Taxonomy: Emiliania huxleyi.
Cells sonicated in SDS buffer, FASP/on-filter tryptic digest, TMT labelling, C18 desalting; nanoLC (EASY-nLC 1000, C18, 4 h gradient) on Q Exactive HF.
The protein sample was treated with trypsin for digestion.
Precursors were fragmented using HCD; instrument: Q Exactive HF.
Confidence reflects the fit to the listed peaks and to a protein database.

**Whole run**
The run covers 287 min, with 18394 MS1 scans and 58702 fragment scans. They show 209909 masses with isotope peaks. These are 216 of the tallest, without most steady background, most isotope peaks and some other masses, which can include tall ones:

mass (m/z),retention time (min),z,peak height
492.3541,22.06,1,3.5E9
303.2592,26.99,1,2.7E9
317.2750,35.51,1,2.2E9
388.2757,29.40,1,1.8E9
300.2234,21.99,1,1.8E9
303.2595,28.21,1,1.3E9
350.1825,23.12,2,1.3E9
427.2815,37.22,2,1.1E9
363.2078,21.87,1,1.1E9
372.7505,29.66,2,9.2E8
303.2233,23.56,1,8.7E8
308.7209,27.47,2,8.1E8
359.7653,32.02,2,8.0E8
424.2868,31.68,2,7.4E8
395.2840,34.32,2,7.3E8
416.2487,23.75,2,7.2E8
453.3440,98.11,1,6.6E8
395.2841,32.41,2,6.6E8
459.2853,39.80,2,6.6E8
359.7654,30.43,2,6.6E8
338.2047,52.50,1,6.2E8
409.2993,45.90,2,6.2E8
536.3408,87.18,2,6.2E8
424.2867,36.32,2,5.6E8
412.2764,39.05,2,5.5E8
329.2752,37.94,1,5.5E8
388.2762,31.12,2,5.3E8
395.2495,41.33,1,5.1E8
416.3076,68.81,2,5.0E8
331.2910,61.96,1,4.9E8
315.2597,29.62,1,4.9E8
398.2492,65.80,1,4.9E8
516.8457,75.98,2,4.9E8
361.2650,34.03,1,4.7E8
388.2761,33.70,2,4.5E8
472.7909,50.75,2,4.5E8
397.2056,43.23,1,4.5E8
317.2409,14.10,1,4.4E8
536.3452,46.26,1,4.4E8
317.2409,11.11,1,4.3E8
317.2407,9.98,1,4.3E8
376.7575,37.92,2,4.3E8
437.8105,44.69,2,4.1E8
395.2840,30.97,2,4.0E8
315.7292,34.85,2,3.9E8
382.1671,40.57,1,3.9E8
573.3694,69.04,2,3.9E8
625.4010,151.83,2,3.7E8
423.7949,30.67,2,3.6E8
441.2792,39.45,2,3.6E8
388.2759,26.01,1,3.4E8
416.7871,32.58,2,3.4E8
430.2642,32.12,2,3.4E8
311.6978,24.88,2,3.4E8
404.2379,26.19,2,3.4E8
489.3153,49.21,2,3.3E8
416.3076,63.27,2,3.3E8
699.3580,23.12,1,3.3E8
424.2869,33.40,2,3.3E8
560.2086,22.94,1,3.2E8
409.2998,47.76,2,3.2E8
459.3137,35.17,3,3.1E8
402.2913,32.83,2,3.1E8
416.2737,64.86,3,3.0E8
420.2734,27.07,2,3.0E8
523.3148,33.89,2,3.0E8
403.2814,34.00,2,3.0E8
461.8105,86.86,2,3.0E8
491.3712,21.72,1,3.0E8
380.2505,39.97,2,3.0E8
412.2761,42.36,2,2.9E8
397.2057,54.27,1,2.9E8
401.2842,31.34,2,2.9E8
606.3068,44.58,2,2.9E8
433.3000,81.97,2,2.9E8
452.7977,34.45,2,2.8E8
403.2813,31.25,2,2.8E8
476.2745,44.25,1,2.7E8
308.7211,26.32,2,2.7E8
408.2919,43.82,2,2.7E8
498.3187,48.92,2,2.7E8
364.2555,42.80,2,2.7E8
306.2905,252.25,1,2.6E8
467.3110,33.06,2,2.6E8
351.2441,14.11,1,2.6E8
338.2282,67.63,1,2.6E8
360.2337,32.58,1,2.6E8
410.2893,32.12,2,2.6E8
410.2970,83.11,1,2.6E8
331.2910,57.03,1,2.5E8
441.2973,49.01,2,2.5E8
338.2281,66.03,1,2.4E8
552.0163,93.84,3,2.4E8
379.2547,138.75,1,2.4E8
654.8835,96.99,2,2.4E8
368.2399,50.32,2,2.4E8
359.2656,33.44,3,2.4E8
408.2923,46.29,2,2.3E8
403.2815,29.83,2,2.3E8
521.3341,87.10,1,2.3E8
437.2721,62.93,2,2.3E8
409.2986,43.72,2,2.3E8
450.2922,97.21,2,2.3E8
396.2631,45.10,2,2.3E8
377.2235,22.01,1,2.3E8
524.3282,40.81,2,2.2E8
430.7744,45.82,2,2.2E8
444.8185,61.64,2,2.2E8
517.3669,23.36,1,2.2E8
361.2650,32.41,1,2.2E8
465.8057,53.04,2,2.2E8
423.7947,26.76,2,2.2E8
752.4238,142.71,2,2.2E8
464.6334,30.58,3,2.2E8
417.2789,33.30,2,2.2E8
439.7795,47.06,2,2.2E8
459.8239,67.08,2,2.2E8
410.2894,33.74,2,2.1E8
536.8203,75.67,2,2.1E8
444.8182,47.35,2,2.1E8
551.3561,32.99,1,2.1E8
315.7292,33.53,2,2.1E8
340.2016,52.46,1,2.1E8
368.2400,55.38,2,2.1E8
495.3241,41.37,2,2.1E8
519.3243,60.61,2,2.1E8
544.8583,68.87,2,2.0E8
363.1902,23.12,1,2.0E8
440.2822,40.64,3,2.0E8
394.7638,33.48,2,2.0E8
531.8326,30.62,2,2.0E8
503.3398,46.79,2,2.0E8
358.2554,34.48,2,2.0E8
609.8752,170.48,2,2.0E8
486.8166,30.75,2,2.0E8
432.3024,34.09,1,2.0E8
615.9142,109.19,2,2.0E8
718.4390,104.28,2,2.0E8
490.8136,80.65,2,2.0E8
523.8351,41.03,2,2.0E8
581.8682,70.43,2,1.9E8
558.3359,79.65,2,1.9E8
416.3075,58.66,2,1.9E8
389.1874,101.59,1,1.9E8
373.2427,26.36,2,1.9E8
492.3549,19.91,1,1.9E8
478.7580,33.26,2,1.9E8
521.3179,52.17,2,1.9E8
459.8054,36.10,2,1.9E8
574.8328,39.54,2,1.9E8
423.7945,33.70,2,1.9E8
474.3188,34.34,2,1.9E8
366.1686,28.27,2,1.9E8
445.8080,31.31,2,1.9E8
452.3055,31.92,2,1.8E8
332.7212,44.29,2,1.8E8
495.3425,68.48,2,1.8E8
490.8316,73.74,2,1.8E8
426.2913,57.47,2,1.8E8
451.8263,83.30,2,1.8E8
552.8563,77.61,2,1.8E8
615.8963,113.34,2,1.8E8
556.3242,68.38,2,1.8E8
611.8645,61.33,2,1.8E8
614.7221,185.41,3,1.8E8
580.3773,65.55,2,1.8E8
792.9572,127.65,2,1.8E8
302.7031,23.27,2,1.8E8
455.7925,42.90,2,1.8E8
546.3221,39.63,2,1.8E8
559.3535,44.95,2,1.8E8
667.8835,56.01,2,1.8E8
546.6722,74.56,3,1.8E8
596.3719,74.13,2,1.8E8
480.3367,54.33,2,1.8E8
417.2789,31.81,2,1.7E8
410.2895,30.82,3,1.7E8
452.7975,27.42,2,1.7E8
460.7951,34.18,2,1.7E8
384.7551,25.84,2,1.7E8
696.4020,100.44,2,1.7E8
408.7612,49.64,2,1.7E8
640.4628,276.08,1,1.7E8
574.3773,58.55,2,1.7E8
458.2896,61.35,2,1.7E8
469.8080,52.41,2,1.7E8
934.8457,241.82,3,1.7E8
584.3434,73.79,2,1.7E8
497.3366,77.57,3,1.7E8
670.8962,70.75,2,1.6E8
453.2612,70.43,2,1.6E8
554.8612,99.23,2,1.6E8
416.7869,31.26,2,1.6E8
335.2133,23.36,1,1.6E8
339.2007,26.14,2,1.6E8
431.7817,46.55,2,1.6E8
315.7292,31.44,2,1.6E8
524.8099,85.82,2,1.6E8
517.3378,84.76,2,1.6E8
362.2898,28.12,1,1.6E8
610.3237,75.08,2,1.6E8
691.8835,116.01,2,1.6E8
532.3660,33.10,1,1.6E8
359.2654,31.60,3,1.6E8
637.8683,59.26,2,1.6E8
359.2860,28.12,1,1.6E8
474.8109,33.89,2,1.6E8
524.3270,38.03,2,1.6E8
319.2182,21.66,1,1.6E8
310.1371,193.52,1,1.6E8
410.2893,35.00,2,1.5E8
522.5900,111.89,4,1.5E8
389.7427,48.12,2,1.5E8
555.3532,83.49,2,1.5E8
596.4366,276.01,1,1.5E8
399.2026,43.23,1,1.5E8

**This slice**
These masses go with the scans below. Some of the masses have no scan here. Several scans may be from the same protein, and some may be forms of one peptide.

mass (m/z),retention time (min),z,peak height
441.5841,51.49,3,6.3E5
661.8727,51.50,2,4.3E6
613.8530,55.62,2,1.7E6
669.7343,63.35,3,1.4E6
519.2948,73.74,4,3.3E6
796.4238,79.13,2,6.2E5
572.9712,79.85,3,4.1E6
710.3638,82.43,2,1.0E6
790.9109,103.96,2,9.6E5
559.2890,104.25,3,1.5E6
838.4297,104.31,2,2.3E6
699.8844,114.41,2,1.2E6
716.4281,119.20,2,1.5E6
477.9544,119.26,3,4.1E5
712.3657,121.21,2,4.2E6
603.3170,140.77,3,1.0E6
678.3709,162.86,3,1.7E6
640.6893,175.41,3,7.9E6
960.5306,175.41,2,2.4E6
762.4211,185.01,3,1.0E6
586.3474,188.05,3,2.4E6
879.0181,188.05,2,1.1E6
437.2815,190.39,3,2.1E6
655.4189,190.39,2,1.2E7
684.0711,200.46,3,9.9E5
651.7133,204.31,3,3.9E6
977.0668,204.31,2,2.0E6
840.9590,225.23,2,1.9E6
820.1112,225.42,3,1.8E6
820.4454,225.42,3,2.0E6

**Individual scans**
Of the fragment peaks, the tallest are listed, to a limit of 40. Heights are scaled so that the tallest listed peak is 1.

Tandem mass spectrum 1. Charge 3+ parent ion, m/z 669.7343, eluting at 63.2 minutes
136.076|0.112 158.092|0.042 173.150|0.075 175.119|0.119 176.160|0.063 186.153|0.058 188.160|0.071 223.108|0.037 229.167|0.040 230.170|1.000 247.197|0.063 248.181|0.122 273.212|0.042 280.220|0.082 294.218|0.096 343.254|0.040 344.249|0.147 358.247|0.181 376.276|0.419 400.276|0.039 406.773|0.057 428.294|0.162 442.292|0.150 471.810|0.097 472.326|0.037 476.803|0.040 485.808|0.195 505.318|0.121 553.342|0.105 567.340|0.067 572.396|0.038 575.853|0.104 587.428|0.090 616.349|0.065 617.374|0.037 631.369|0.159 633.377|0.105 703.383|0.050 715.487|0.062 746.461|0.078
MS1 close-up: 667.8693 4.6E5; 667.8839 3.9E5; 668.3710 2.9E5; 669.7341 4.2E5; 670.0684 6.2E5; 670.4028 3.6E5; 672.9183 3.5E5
Fragment matches: imm Y 136.076, tag ion 230.170, b1²⁺ 294.218, b2²⁺ 358.247, y1 376.276, b3²⁺ 406.773, b4²⁺ 442.292, b5-H2O²⁺ 476.803, b5²⁺ 485.808, y2 505.318, b6²⁺ 567.340, b1 587.428, y3-NH3 616.349, b7²⁺ 631.369, y3 633.377, b2 715.487, y4 746.461
Sequence: [TMT6plex]-K[TMT6plex]QPASYQLQEK[TMT6plex] - firm, 99%

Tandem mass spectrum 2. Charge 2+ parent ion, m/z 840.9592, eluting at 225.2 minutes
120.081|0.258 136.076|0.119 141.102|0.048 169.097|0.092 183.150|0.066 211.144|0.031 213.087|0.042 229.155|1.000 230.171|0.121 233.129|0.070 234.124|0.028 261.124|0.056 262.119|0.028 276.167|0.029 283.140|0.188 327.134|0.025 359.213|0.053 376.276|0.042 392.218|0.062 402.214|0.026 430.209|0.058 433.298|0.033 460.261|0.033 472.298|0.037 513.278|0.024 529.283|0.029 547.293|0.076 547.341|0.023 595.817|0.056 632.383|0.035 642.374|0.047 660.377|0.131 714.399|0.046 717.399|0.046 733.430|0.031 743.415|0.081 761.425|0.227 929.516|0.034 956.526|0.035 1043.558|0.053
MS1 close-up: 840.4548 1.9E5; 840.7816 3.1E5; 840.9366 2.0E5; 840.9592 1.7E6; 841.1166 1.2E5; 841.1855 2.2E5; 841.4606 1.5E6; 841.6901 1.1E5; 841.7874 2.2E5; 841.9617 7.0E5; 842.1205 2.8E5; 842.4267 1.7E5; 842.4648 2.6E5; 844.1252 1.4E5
Fragment matches: imm F 120.081, imm Y 136.076, int. PA-CO 141.102, int. PA 169.097, y2-H2O 211.144, y2 229.155, tag ion 230.171, int. YP-CO 233.129, int. NF-CO 234.124, int. YP 261.124, int. NF 262.119, int. PAN 283.140, b1 359.213, y3 392.218, int. PANF 430.209, b2 460.261, b3-H2O 529.283, b3 547.293, a4 632.383, b4 660.377, a5 733.430, b5-H2O 743.415, b5 761.425, b7 929.516, b8 1043.558
Sequence: [TMT6plex]-ETSLTPANFVYPL - firm, 99%

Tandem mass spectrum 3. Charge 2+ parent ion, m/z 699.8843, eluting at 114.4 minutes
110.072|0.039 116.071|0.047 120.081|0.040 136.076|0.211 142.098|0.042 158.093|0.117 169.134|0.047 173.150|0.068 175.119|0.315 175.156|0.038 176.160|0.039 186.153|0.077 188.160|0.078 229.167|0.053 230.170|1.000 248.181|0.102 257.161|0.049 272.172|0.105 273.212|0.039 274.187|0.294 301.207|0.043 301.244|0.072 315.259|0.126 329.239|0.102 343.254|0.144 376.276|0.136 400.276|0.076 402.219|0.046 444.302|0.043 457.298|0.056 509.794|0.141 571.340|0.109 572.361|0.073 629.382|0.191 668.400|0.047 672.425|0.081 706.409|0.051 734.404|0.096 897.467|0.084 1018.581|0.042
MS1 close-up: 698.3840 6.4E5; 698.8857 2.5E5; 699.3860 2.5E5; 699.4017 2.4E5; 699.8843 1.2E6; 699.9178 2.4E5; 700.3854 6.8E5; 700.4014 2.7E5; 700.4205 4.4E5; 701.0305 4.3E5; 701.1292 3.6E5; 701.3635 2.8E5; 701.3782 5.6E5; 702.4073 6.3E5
Fragment matches: imm Y 136.076, y1-NH3 158.093, y1 175.119, tag ion 230.170, y2-NH3 257.161, y2 274.187, a1 315.259, b1 343.254, b2 457.298, b3 571.340, a4 706.409, b4 734.404, b5 897.467
Sequence: [TMT6plex]-LNNYYVEVR - good, 95%

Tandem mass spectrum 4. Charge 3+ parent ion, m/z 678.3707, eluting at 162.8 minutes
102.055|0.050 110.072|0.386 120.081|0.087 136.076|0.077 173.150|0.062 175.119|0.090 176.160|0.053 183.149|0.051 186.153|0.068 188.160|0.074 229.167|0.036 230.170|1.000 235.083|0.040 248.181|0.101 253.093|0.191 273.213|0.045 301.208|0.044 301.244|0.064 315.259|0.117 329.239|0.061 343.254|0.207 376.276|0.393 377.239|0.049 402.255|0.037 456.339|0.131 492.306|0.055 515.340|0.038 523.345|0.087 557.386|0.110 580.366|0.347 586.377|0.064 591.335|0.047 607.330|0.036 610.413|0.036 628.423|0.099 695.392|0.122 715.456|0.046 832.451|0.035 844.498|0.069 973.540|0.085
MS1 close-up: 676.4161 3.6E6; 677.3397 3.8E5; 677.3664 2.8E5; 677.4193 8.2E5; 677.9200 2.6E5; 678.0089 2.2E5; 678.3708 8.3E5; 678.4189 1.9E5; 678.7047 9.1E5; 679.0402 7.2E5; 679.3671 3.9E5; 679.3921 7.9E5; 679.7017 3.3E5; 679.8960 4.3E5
Fragment matches: imm E 102.055, imm H 110.072, imm F 120.081, tag ion 230.170, int. DH 253.093, a1 315.259, b1 343.254, y1 376.276, b2 456.339, y2 523.345, b3 557.386, y3 580.366, b4-H2O 610.413, b4 628.423, y4 695.392, b5 715.456, y5 832.451, b6 844.498, b7 973.540
Sequence: [TMT6plex]-LLTASEELDHDGFK[TMT6plex] - firm, 99%

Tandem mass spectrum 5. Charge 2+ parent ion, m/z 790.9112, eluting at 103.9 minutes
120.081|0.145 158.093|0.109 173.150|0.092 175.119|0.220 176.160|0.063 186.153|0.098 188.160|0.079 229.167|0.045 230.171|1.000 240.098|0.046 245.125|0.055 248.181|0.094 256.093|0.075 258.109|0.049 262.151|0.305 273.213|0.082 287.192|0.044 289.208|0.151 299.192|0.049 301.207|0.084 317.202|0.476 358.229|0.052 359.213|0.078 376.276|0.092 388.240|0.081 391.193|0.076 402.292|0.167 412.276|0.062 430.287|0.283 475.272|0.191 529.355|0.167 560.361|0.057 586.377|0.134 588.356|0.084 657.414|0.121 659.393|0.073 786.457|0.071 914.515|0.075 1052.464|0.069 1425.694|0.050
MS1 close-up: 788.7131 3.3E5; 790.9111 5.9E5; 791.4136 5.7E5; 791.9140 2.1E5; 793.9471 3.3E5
Fragment matches: imm F 120.081, y1-NH3 158.093, y1 175.119, tag ion 230.171, int. EQ-H2O 240.098, y2-NH3 245.125, int. EQ 258.109, y2 262.151, a1 289.208, b1 317.202, y3 391.193, a2 402.292, b2-H2O 412.276, b2 430.287, b3 529.355, b4 586.377, b5 657.414, b6 786.457, b7 914.515, y9 1052.464
Sequence: [TMT6plex]-SLVGAEQFEESR - firm, 99%

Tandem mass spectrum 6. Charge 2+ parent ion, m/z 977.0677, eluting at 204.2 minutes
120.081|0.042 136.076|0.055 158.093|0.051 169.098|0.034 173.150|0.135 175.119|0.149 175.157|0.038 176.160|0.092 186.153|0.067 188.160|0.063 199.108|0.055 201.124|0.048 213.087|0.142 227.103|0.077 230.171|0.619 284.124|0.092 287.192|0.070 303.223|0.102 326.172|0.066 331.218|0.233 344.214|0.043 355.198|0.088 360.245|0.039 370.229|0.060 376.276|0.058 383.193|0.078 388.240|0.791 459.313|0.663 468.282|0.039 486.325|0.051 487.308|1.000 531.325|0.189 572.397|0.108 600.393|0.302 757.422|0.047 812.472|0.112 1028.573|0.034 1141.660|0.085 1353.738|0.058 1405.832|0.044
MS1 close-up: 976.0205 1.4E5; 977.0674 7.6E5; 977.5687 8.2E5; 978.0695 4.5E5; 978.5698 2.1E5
Fragment matches: y1-NH3 158.093, y1 175.119, int. PE-CO 199.108, int. TV 201.124, int. PD 213.087, int. PE 227.103, tag ion 230.171, int. PEG 284.124, a1 303.223, int. IPD 326.172, b1 331.218, a2 360.245, b2-H2O 370.229, int. VPEG 383.193, b2 388.240, a3 459.313, b3 487.308, y5 531.325, a4 572.397, b4 600.393, y7 757.422, b6 812.472, y10 1028.573, y11 1141.660, y13 1353.738
Sequence: [TMT6plex]-TGVIPDIATVPEGVLSR - firm, 99%

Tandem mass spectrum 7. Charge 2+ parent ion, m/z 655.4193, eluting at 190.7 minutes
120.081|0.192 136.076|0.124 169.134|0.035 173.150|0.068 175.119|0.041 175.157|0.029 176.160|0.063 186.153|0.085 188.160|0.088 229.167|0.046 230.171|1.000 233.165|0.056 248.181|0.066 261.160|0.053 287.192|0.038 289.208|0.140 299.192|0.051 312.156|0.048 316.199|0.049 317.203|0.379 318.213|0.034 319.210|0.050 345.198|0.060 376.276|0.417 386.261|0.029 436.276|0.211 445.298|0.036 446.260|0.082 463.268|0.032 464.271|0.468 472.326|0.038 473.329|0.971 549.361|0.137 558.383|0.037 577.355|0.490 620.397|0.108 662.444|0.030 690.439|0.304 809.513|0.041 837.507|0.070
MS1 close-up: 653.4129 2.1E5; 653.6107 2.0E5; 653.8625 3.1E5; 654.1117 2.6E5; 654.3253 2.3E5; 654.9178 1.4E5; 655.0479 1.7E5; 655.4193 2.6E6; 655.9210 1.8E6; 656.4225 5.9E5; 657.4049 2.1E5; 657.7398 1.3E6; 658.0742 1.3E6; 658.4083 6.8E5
Fragment matches: imm F 120.081, tag ion 230.171, int. FI-CO 233.165, int. FI 261.160, a1 289.208, b1 317.203, y1 376.276, a2 436.276, b2-H2O 446.260, b2 464.271, y2 473.329, a3 549.361, b3 577.355, y3 620.397, a4 662.444, b4 690.439, a5 809.513, b5 837.507
Sequence: [TMT6plex]-SFILFPK[TMT6plex] - firm, 98%

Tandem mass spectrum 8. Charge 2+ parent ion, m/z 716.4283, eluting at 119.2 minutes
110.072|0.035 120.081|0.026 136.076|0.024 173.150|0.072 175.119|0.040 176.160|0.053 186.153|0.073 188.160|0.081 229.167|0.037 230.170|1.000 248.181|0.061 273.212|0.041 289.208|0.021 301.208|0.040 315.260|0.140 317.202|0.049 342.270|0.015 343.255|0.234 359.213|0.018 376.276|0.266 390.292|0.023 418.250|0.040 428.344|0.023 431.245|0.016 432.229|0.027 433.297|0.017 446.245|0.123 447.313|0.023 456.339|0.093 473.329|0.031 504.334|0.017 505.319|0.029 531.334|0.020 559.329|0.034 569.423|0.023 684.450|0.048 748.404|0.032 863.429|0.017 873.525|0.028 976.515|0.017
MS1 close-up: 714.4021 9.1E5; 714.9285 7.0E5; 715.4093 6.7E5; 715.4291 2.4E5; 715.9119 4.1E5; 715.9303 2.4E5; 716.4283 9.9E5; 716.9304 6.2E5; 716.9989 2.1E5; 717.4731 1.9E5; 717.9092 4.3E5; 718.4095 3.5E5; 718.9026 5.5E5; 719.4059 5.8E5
Fragment matches: tag ion 230.170, a1 315.260, b1 343.255, y1 376.276, a2 428.344, b2 456.339, y2 505.319, b3 569.423, b4 684.450, y4 748.404, y5 863.429, y6 976.515
Sequence: [TMT6plex]-LLIDNEEK[TMT6plex] - firm, 99%

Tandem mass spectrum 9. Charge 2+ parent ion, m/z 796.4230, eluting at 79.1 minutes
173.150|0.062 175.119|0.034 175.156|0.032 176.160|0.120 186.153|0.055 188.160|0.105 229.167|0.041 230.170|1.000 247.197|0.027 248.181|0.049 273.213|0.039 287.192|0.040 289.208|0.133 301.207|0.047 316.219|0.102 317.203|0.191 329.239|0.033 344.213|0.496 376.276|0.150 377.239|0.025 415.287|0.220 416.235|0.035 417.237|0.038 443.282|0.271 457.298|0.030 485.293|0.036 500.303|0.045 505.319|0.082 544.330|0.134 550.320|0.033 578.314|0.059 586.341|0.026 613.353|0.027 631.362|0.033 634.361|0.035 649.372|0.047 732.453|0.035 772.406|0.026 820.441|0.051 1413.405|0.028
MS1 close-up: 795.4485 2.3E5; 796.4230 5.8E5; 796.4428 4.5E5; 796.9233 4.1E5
Fragment matches: tag ion 230.170, a1 289.208, b1 317.203, y1 376.276, a3 457.298, b3 485.293, y2 505.319, b4 586.341, y3 634.361, b6 772.406, y4 820.441
Sequence: [TMT6plex]-SPATGEWEEK[TMT6plex] - firm, 99%

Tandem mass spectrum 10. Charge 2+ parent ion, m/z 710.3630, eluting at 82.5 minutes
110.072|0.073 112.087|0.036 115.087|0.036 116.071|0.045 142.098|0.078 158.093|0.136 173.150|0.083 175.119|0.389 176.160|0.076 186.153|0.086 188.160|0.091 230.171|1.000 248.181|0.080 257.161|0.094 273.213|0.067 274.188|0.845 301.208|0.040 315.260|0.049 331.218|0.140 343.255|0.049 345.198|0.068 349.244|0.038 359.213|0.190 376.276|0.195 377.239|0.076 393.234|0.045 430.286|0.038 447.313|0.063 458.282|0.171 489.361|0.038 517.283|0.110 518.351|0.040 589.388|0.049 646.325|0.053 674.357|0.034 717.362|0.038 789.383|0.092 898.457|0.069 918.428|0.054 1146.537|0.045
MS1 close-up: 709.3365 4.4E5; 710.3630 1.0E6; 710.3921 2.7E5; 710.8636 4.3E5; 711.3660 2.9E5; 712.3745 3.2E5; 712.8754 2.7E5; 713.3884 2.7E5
Fragment matches: imm R-NH3 112.087, y1-NH3 158.093, y1 175.119, tag ion 230.171, y2-NH3 257.161, y2 274.188, a1 331.218, b1 359.213, a2 430.286, b2 458.282, b4 674.357, b5 789.383, b6 918.428, b8 1146.537
Sequence: [TMT6plex]-EVSEDELDVR - firm, 99%

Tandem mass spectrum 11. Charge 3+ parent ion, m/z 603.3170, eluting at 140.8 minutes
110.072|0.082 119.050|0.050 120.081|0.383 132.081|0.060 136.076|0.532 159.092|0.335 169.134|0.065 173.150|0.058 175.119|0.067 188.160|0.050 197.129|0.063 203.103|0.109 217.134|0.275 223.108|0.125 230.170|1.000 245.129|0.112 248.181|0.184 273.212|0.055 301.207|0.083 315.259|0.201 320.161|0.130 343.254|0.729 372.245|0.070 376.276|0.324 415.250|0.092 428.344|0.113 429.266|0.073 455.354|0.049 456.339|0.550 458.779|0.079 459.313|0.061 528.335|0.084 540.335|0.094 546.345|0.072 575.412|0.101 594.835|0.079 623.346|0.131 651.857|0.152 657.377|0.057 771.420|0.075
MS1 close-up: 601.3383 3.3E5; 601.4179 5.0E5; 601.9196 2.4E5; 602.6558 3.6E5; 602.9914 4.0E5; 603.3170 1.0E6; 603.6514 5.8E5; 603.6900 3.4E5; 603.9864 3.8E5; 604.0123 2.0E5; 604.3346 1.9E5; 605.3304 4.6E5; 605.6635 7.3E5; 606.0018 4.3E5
Fragment matches: imm F 120.081, imm W 159.092, y2 223.108, tag ion 230.170, a1 273.212, b1 301.207, y3 320.161, b4²⁺ 458.779, b8²⁺ 594.835, b9²⁺ 623.346, b10²⁺ 651.857
Sequence: [TMT6plex]-AK[TMT6plex]EEASGGGGWPFG - good, 85%

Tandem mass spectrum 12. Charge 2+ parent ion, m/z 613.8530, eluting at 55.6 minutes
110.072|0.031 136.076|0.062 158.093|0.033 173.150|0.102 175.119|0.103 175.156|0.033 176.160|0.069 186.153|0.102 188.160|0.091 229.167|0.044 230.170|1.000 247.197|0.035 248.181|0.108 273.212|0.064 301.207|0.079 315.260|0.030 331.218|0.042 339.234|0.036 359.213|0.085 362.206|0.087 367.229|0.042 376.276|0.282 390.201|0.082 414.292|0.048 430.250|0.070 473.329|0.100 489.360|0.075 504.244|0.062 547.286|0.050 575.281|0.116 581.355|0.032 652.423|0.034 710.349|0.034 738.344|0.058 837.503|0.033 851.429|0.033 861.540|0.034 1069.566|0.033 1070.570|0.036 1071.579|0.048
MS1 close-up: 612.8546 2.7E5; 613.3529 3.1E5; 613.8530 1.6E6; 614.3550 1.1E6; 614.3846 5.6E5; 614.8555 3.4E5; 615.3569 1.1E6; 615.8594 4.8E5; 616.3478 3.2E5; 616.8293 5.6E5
Fragment matches: imm Y 136.076, tag ion 230.170, a1 362.206, y1 376.276, b1 390.201, y2 489.360, b3 504.244, a4 547.286, b4 575.281, y3 652.423, a5 710.349, b5 738.344, y6 837.503, b6 851.429
Sequence: [TMT6plex]-C[Carbamidomethyl]GGAYLK[TMT6plex] - firm, 99%

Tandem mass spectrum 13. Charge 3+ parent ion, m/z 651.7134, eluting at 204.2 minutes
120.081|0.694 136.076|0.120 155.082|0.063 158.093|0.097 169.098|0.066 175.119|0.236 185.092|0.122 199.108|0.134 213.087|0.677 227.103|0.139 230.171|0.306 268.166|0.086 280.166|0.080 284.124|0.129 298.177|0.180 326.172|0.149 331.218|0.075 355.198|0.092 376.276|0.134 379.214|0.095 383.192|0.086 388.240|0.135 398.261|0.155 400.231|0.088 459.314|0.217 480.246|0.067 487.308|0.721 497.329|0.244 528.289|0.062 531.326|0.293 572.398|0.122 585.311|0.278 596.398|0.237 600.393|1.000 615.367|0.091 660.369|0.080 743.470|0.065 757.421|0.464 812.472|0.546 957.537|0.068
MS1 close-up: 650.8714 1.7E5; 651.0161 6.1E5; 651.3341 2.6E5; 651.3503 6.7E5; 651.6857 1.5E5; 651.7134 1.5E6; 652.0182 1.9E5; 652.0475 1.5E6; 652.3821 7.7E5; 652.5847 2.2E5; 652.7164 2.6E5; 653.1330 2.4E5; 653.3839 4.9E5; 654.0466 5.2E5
The same neutral mass as scan 6, at another charge and at about the same time. Shared peaks include scan 6's b1, b2, b3, b4, b6, y1, y5 and y7.
Fragment matches: y1-NH3 158.093, y1 175.119, int. PD-CO 185.092, int. PE-CO 199.108, int. PD 213.087, int. PE 227.103, tag ion 230.171, int. TVP-H2O 280.166, int. PEG 284.124, int. TVP 298.177, int. IPD 326.172, b1 331.218, y7²⁺ 379.214, int. VPEG 383.192, b2 388.240, a3 459.314, b3 487.308, y5 531.326, a4 572.398, b4 600.393, y6 660.369, y7 757.421, b6 812.472, y9 957.537
Sequence: [TMT6plex]-TGVIPDIATVPEGVLSR - firm, 99%

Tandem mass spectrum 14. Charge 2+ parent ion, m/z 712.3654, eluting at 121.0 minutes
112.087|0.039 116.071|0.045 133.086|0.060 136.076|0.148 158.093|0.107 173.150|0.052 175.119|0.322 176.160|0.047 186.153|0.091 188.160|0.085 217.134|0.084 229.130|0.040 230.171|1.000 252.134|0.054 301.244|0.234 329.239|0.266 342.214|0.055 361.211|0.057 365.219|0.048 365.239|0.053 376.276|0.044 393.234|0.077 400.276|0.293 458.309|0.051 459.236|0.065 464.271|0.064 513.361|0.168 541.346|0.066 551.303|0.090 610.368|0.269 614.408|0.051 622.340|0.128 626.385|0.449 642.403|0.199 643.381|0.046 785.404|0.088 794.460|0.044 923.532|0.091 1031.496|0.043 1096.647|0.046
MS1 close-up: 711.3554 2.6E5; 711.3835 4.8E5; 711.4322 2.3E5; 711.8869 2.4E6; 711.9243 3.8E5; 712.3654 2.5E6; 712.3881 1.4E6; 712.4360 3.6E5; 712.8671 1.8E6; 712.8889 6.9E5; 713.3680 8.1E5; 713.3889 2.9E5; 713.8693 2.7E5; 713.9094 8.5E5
Fragment matches: imm R-NH3 112.087, imm Y 136.076, y1-NH3 158.093, y1 175.119, tag ion 230.171, a1 365.239, b1 393.234, y4-NH3 459.236, b2 464.271, b3 551.303, b4 622.340, b5 785.404, y9 1031.496
Sequence: [TMT6plex]-YASAYYGPFR - firm, 99%

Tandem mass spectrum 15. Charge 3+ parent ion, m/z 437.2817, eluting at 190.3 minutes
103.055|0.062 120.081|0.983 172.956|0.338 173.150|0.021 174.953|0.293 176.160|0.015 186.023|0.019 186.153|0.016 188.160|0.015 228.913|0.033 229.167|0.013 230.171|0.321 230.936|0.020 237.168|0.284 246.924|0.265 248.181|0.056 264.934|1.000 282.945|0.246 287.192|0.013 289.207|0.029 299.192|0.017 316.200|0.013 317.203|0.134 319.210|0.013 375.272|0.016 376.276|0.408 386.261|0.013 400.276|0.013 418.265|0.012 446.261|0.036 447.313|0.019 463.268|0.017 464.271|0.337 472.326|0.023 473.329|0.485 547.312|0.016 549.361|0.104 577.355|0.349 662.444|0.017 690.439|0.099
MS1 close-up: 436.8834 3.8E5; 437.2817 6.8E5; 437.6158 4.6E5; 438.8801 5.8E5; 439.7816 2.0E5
The same neutral mass as scan 7, in a different charge state and at about the same time. The peaks in common include that scan's b1, b2, b3, b4, y1 and y2.
Fragment matches: imm F 120.081, tag ion 230.171, y2²⁺ 237.168, a1 289.207, b1 317.203, y1 376.276, b2-H2O 446.261, b2 464.271, y2 473.329, a3 549.361, b3 577.355, a4 662.444, b4 690.439
Sequence: [TMT6plex]-SFILFPK[TMT6plex] - firm, 98%

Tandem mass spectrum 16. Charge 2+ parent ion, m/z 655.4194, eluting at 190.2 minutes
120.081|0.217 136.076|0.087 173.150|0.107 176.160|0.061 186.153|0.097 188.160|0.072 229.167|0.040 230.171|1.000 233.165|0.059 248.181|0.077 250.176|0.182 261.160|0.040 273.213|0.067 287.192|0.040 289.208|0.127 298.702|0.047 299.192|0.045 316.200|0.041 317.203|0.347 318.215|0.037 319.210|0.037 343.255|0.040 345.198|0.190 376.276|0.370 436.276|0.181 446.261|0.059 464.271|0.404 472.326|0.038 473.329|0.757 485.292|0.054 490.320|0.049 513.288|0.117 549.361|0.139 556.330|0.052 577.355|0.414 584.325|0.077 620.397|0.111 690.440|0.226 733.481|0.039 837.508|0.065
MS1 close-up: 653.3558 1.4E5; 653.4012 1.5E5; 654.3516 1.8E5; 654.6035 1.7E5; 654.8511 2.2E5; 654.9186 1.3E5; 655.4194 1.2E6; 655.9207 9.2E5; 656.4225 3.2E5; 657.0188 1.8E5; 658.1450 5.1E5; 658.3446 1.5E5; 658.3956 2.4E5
The same precursor as scan 7. Recurring here: scan 7's b1, b2, b3, b4, b5, y1, y2 and y3.
Fragment matches: imm F 120.081, tag ion 230.171, int. FI-CO 233.165, int. FI 261.160, a1 289.208, b1 317.203, y1 376.276, a2 436.276, b2-H2O 446.261, b2 464.271, y2 473.329, a3 549.361, b3 577.355, y3 620.397, b4 690.440, y4 733.481, b5 837.508
Sequence: [TMT6plex]-SFILFPK[TMT6plex] - firm, 98%

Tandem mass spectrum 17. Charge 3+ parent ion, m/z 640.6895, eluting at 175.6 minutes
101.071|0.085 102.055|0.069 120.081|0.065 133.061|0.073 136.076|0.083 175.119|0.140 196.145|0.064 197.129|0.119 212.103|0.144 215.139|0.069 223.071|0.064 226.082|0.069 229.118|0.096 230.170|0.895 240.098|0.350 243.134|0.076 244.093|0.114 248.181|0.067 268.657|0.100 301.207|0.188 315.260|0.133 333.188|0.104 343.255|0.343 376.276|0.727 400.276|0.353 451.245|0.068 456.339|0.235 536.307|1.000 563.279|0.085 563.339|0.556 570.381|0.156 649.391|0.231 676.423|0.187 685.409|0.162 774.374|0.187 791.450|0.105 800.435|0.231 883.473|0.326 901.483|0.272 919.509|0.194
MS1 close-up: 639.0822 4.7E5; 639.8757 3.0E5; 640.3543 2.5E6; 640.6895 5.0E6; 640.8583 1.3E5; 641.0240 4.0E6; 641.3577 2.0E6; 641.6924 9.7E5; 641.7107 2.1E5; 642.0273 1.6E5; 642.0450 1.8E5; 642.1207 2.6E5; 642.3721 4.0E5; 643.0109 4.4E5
Fragment matches: imm Q 101.071, imm E 102.055, int. TI-H2O 197.129, int. TI 215.139, tag ion 230.170, int. IE 243.134, y2²⁺ 268.657, a1 315.260, b1 343.255, y1 376.276, b2 456.339, y2 536.307, b3 570.381, y3 649.391, b4 685.409, b5 800.435, b6-H2O 883.473, b6 901.483
Sequence: [TMT6plex]-ILNDDTIEQLC[Carbamidomethyl]K[TMT6plex] - firm, 99%
Probably co-isolated: [TMT6plex]-AVYIDQILPNTEASR/3 at m/z 640.35, with y1 175.119, y3 333.188, b2 400.276, y5 563.279, b3 563.339, b4 676.423, y7 774.374, b5 791.450, b6 919.509

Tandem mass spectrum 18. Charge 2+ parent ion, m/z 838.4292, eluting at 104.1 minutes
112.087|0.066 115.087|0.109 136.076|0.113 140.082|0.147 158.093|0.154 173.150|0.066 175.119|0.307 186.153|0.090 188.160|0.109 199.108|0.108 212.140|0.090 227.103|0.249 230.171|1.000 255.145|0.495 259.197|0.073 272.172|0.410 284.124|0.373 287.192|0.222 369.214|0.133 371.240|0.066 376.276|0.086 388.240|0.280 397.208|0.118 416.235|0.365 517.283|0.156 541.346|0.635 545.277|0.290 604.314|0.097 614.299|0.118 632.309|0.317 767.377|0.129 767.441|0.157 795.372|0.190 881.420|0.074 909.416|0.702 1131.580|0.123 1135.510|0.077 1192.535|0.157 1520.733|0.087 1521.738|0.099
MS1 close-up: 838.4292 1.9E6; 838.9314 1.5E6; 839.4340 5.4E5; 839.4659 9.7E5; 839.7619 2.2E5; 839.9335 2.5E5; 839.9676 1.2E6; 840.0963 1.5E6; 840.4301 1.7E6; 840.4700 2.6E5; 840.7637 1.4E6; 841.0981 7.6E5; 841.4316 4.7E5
Fragment matches: imm R-NH3 112.087, imm Y 136.076, y1-NH3 158.093, y1 175.119, int. PE-CO 199.108, int. PE 227.103, tag ion 230.171, y2-NH3 255.145, a1 259.197, y2 272.172, int. PEG 284.124, b1 287.192, y3 371.240, a2 388.240, int. PEGI 397.208, b2 416.235, a3 517.283, y5 541.346, b3 545.277, a4 604.314, b4-H2O 614.299, b4 632.309, a5 767.377, y7 767.441, b5 795.372, a6 881.420, b6 909.416, y10 1131.580, b8 1135.510, b9 1192.535
Sequence: [TMT6plex]-GEESYNPEGIVPR - firm, 99%

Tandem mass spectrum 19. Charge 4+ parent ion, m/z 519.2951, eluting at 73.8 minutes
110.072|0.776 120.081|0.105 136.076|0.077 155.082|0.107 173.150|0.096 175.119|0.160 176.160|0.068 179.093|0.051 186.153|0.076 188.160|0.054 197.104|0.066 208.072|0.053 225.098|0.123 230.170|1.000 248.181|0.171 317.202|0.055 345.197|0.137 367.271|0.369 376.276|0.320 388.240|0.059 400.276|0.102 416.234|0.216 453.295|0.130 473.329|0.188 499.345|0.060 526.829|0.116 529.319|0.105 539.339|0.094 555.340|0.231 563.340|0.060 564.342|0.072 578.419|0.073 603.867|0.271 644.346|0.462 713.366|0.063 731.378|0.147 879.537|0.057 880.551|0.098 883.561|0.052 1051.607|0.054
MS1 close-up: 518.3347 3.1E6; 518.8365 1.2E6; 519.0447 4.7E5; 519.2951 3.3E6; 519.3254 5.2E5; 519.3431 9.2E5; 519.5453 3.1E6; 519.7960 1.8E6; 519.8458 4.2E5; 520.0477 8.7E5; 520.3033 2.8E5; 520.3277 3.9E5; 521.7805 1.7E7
Fragment matches: imm H 110.072, imm F 120.081, int. PG 155.082, int. SH-CO 197.104, int. SH 225.098, tag ion 230.170, a1 317.202, b1 345.197, y2²⁺ 367.271, y1 376.276, a2 388.240, b2 416.234, y4²⁺ 453.295, y5²⁺ 526.829, b3 529.319, y6²⁺ 555.340, y7²⁺ 603.867, b4 644.346, b5-H2O 713.366, b5 731.378
Sequence: [TMT6plex]-DALDSHPGFGDK[TMT6plex]K[TMT6plex] - firm, 99%

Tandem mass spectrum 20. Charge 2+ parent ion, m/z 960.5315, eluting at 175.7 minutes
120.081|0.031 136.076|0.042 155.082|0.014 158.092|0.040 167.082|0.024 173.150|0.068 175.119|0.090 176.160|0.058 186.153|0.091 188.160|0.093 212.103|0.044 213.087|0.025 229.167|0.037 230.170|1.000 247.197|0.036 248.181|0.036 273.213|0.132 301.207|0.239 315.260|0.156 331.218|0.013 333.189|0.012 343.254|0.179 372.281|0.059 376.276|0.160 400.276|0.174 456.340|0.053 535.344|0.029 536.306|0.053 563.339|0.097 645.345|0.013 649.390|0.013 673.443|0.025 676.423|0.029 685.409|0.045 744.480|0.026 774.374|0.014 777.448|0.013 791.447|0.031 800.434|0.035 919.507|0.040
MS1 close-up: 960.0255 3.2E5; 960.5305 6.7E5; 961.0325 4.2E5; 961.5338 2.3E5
Same neutral mass as scan 17, in a different charge state and at about the same time. The peaks in common include scan 17's b1, b2, b4, b5, y1, y2 and y3.
Fragment matches: tag ion 230.170, a1 315.260, b1 343.254, y1 376.276, b2 456.340, y2 536.306, y3 649.390, b4 685.409, y4 777.448, b5 800.434
Sequence: [TMT6plex]-ILNDDTIEQLC[Carbamidomethyl]K[TMT6plex] - firm, 99%
Probably co-isolated: [TMT6plex]-AVYIDQILPNTEASR/2 at m/z 960.03, with y1 175.119, y3 333.189, b2 400.276, b3 563.339, b4 676.423, y7 774.374, b5 791.447, b6 919.507

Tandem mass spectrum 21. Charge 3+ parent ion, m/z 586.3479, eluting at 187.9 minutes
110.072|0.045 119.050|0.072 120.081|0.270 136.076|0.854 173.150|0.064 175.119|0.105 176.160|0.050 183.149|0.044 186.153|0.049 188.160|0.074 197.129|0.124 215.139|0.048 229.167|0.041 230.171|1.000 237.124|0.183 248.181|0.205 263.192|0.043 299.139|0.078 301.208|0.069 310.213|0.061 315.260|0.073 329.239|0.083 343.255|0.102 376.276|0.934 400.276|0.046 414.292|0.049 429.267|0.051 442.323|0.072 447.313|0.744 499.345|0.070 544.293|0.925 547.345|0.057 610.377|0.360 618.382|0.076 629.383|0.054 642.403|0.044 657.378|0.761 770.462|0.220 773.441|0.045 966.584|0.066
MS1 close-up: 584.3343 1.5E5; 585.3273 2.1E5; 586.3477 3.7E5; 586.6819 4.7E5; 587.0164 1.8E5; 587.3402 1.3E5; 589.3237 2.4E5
Fragment matches: imm Y 136.076, int. LT-H2O 197.129, int. LT 215.139, tag ion 230.171, b1 301.208, y1 376.276, b3 429.267, y2 447.313, b4 544.293, y3 610.377, a5 629.383, b5 657.378, b6 770.462, y4 773.441, b8-H2O 966.584
Sequence: [TMT6plex]-AGADIILTYYAK[TMT6plex] - firm, 99%

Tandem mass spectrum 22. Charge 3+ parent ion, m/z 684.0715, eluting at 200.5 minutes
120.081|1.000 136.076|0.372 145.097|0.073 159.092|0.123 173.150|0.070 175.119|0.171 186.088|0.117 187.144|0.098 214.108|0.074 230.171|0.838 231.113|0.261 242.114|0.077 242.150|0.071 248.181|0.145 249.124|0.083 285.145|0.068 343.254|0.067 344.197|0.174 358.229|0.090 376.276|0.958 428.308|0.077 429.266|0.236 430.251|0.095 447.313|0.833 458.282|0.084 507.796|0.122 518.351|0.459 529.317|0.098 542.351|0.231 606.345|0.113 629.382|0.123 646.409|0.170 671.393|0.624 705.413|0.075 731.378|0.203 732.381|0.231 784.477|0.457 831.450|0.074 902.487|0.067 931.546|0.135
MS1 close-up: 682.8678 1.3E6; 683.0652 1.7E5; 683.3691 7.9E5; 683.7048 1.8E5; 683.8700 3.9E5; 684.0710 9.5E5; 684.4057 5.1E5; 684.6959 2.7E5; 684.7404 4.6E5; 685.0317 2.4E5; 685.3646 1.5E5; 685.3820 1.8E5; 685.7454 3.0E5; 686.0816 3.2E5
Fragment matches: imm F 120.081, tag ion 230.171, int. FT-H2O 231.113, int. LQ 242.150, int. FT 249.124, b1 358.229, y1 376.276, b2 429.266, y2 447.313, y3 518.351, b3 542.351, y4-NH3 629.382, y4 646.409, b4 671.393, b5 784.477, b6 931.546
Sequence: [TMT6plex]-QAIELFTASTLQAAK[TMT6plex] - firm, 99%

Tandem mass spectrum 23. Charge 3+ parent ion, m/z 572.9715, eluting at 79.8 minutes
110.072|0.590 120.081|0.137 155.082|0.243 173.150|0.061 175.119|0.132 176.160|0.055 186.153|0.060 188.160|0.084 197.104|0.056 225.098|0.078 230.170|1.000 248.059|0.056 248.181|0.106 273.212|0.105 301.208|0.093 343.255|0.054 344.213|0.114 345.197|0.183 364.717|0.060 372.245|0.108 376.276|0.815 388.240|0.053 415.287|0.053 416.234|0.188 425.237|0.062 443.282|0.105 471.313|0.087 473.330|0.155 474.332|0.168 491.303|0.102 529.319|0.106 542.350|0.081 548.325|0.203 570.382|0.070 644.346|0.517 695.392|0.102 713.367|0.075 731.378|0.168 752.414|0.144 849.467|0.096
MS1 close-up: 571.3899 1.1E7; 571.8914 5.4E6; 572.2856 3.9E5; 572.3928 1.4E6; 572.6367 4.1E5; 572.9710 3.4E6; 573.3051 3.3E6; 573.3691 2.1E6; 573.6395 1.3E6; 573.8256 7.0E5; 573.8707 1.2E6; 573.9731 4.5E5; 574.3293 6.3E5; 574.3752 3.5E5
Compared with scan 19, the neutral mass is about 357.26 Da lighter. Recurring here: scan 19's b1, b2, b3, b4, b5 and y1. Shifted by that mass, divided by the ion's charge: that scan's y7²⁺ to 425.237 (y6²⁺ here).
Fragment matches: imm H 110.072, imm F 120.081, int. PG 155.082, int. SH-CO 197.104, int. SH 225.098, tag ion 230.170, b1 345.197, y1 376.276, a2 388.240, b2 416.234, y6²⁺ 425.237, y2 491.303, b3 529.319, y3 548.325, b4 644.346, y4 695.392, b5-H2O 713.367, b5 731.378, y5 752.414, y6 849.467
Sequence: [TMT6plex]-DALDSHPGFGDK[TMT6plex] - firm, 99%

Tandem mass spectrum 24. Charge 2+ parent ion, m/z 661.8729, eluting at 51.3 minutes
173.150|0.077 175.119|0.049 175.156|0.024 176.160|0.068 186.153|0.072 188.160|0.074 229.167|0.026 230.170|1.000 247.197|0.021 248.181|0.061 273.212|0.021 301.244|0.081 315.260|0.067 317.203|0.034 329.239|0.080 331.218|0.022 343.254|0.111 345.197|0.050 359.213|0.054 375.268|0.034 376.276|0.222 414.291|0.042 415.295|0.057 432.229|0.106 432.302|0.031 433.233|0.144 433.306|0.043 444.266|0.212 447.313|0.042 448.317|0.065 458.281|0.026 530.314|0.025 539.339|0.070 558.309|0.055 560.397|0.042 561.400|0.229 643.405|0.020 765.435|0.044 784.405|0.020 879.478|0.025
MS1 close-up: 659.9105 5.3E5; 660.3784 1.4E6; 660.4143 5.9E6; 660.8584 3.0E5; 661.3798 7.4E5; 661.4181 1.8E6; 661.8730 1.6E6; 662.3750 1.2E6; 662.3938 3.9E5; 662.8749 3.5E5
Fragment matches: tag ion 230.170, a1 301.244, b1 329.239, y1 376.276, b2 444.266, a3 530.314, y2 539.339, b3 558.309, y4 765.435, b5 784.405, y5 879.478
Sequence: [TMT6plex]-VDNPEYK[TMT6plex] - firm, 99%

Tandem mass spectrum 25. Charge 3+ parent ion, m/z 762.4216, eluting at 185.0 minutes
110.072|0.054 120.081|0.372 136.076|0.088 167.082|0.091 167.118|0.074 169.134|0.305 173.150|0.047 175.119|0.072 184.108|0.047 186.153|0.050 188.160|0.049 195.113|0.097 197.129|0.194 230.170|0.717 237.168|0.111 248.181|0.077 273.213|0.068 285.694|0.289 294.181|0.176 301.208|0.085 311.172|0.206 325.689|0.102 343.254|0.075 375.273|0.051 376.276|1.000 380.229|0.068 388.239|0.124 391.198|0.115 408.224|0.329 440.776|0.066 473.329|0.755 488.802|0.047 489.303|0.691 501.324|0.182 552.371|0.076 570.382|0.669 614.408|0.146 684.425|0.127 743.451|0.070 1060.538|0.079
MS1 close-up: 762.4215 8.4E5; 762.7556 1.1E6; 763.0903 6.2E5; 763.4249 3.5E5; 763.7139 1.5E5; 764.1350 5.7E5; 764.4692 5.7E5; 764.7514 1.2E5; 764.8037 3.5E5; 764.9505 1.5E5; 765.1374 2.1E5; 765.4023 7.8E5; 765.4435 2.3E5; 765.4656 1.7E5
Fragment matches: imm F 120.081, int. PP-CO 167.118, int. PV-CO 169.134, int. PP 195.113, int. PV 197.129, tag ion 230.170, y2²⁺ 237.168, a1 273.213, y3²⁺ 285.694, int. PPV 294.181, b1 301.208, int. PVN 311.172, y1 376.276, b2 388.239, int. PPVN 408.224, y6²⁺ 440.776, y2 473.329, y7²⁺ 489.303, b3 501.324, y3-H2O 552.371, y3 570.382, b4 614.408, y4 684.425, b5 743.451, b8 1060.538
Sequence: [TMT6plex]-ASLLESDDFTPPVNPPK[TMT6plex] - firm, 99%

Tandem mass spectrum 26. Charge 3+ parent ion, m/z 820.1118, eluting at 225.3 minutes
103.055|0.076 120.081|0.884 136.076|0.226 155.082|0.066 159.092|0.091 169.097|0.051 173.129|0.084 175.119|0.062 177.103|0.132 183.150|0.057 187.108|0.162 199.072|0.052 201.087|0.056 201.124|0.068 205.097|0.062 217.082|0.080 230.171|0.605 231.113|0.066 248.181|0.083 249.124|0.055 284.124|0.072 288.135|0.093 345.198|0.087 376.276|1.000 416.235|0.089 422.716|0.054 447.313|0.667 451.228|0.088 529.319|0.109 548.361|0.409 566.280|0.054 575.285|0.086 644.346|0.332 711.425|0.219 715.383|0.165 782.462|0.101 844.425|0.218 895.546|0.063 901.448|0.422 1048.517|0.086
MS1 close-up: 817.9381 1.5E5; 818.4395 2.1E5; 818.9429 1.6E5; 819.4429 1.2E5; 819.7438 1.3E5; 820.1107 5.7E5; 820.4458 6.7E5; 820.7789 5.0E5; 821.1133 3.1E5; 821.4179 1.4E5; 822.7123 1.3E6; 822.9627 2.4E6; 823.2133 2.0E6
Fragment matches: imm F 120.081, imm Y 136.076, int. VS-H2O 169.097, int. SI-CO 173.129, int. GF-CO 177.103, int. VS 187.108, int. TD-H2O 199.072, int. AE 201.087, int. SI 201.124, int. GF 205.097, int. TD 217.082, tag ion 230.171, int. FT-H2O 231.113, int. FT 249.124, b1 345.198, y1 376.276, b2 416.235, y2 447.313, b3 529.319, y3 548.361, b4 644.346, y4 711.425, b5 715.383, y5 782.462, b6 844.425, y6 895.546, b7 901.448, b8 1048.517
Sequence: [TMT6plex]-DALDAEGFTDVSILAYTAK[TMT6plex] - firm, 99%

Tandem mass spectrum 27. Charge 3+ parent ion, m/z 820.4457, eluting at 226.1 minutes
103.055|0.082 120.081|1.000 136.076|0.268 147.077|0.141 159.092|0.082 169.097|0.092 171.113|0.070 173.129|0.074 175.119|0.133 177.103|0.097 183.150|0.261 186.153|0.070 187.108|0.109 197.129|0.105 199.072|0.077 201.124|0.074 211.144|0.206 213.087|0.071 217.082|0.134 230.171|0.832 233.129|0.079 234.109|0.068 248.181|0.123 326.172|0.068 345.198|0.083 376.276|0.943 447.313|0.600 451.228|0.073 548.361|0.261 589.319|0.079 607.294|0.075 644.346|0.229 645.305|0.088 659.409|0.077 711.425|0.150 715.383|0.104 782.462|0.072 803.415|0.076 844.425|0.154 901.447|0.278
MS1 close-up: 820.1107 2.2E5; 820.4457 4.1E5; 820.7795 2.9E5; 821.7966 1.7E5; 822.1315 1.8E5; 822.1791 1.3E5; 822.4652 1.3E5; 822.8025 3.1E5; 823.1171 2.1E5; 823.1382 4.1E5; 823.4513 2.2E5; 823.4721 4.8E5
Fragment matches: imm F 120.081, imm Y 136.076, int. VS-H2O 169.097, int. SI-CO 173.129, int. VS 187.108, int. TD-H2O 199.072, int. SI 201.124, int. TD 217.082, tag ion 230.171, b1 345.198, y1 376.276, y2 447.313, y3 548.361, b4 644.346, y4 711.425, b5 715.383, y5 782.462, b6 844.425, b7 901.447
Sequence: [TMT6plex]-DALDAEGFTDVSILAYTAK[TMT6plex] picked at isotope +1 - firm, 99%

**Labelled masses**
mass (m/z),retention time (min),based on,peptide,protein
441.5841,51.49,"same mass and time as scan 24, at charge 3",[TMT6plex]-VDNPEYK[TMT6plex],Calreticulin (A0A7S3SXL4)
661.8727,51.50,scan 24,[TMT6plex]-VDNPEYK[TMT6plex],Calreticulin (A0A7S3SXL4)
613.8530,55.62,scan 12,[TMT6plex]-C[Carbamidomethyl]GGAYLK[TMT6plex],Calreticulin (A0A7S3SXL4)
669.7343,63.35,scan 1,[TMT6plex]-K[TMT6plex]QPASYQLQEK[TMT6plex],Phospholipid scramblase (A0A7S3T629)
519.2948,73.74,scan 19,[TMT6plex]-DALDSHPGFGDK[TMT6plex]K[TMT6plex],Delta-aminolevulinic acid dehydratase (R1E5Y1)
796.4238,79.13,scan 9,[TMT6plex]-SPATGEWEEK[TMT6plex],Calreticulin (A0A7S3SXL4)
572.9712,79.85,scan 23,[TMT6plex]-DALDSHPGFGDK[TMT6plex],Delta-aminolevulinic acid dehydratase (R1E5Y1)
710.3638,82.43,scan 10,[TMT6plex]-EVSEDELDVR,DNA helicase (R1DI08)
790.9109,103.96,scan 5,[TMT6plex]-SLVGAEQFEESR,DNA helicase (R1DI08)
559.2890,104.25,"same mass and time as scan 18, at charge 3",[TMT6plex]-GEESYNPEGIVPR,Delta-aminolevulinic acid dehydratase (R1E5Y1)
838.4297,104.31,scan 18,[TMT6plex]-GEESYNPEGIVPR,Delta-aminolevulinic acid dehydratase (R1E5Y1)
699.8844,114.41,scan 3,[TMT6plex]-LNNYYVEVR,DNA helicase (R1DI08)
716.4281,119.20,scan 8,[TMT6plex]-LLIDNEEK[TMT6plex],Calreticulin (A0A7S3SXL4)
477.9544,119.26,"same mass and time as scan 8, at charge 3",[TMT6plex]-LLIDNEEK[TMT6plex],Calreticulin (A0A7S3SXL4)
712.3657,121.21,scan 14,[TMT6plex]-YASAYYGPFR,Delta-aminolevulinic acid dehydratase (R1E5Y1)
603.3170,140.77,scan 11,[TMT6plex]-AK[TMT6plex]EEASGGGGWPFG,Phospholipid scramblase (A0A7S3T629)
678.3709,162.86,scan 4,[TMT6plex]-LLTASEELDHDGFK[TMT6plex],Calreticulin (A0A7S3SXL4)
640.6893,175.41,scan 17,[TMT6plex]-ILNDDTIEQLC[Carbamidomethyl]K[TMT6plex],Delta-aminolevulinic acid dehydratase (R1E5Y1)
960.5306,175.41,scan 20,[TMT6plex]-ILNDDTIEQLC[Carbamidomethyl]K[TMT6plex],Delta-aminolevulinic acid dehydratase (R1E5Y1)
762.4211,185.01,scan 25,[TMT6plex]-ASLLESDDFTPPVNPPK[TMT6plex],Calreticulin (A0A7S3SXL4)
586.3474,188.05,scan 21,[TMT6plex]-AGADIILTYYAK[TMT6plex],Delta-aminolevulinic acid dehydratase (R1E5Y1)
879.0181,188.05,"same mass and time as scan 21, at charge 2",[TMT6plex]-AGADIILTYYAK[TMT6plex],Delta-aminolevulinic acid dehydratase (R1E5Y1)
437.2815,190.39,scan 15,[TMT6plex]-SFILFPK[TMT6plex],Delta-aminolevulinic acid dehydratase (R1E5Y1)
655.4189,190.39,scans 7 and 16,[TMT6plex]-SFILFPK[TMT6plex],Delta-aminolevulinic acid dehydratase (R1E5Y1)
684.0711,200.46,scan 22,[TMT6plex]-QAIELFTASTLQAAK[TMT6plex],DNA helicase (R1DI08)
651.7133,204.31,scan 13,[TMT6plex]-TGVIPDIATVPEGVLSR,Delta-aminolevulinic acid dehydratase (R1E5Y1)
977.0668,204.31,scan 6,[TMT6plex]-TGVIPDIATVPEGVLSR,Delta-aminolevulinic acid dehydratase (R1E5Y1)
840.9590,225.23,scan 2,[TMT6plex]-ETSLTPANFVYPL,Delta-aminolevulinic acid dehydratase (R1E5Y1)
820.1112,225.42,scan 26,[TMT6plex]-DALDAEGFTDVSILAYTAK[TMT6plex],Delta-aminolevulinic acid dehydratase (R1E5Y1)
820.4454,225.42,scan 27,[TMT6plex]-DALDAEGFTDVSILAYTAK[TMT6plex] picked at isotope +1,Delta-aminolevulinic acid dehydratase (R1E5Y1)

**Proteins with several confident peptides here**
- Scans 1 and 11: 2 peptides of Phospholipid scramblase (EHUX00137_LOCUS32895, A0A7S3T629). These scans cover residues 67-77 and 247-260 of its 260 residues.
- Scans 2, 6, 7, 13, 14, 15, 16, 17, 18, 19, 20, 21, 23, 26 and 27: 10 peptides of Delta-aminolevulinic acid dehydratase (EMIHUDRAFT_448062, R1E5Y1). These scans cover residues 35-51, 80-92, 131-137, 147-159, 196-207, 235-276 and 382-393 of its 405 residues.
- Scans 3, 5, 10 and 22: 4 peptides of DNA helicase (EMIHUDRAFT_106050, R1DI08). These scans cover residues 293-302, 327-335, 382-396 and 453-464 of its 473 residues.
- Scans 4, 8, 9, 12, 24 and 25: 6 peptides of Calreticulin (EHUX00137_LOCUS27944, A0A7S3SXL4). These scans cover residues 116-136, 164-173, 203-210, 213-229 and 342-348 of its 468 residues.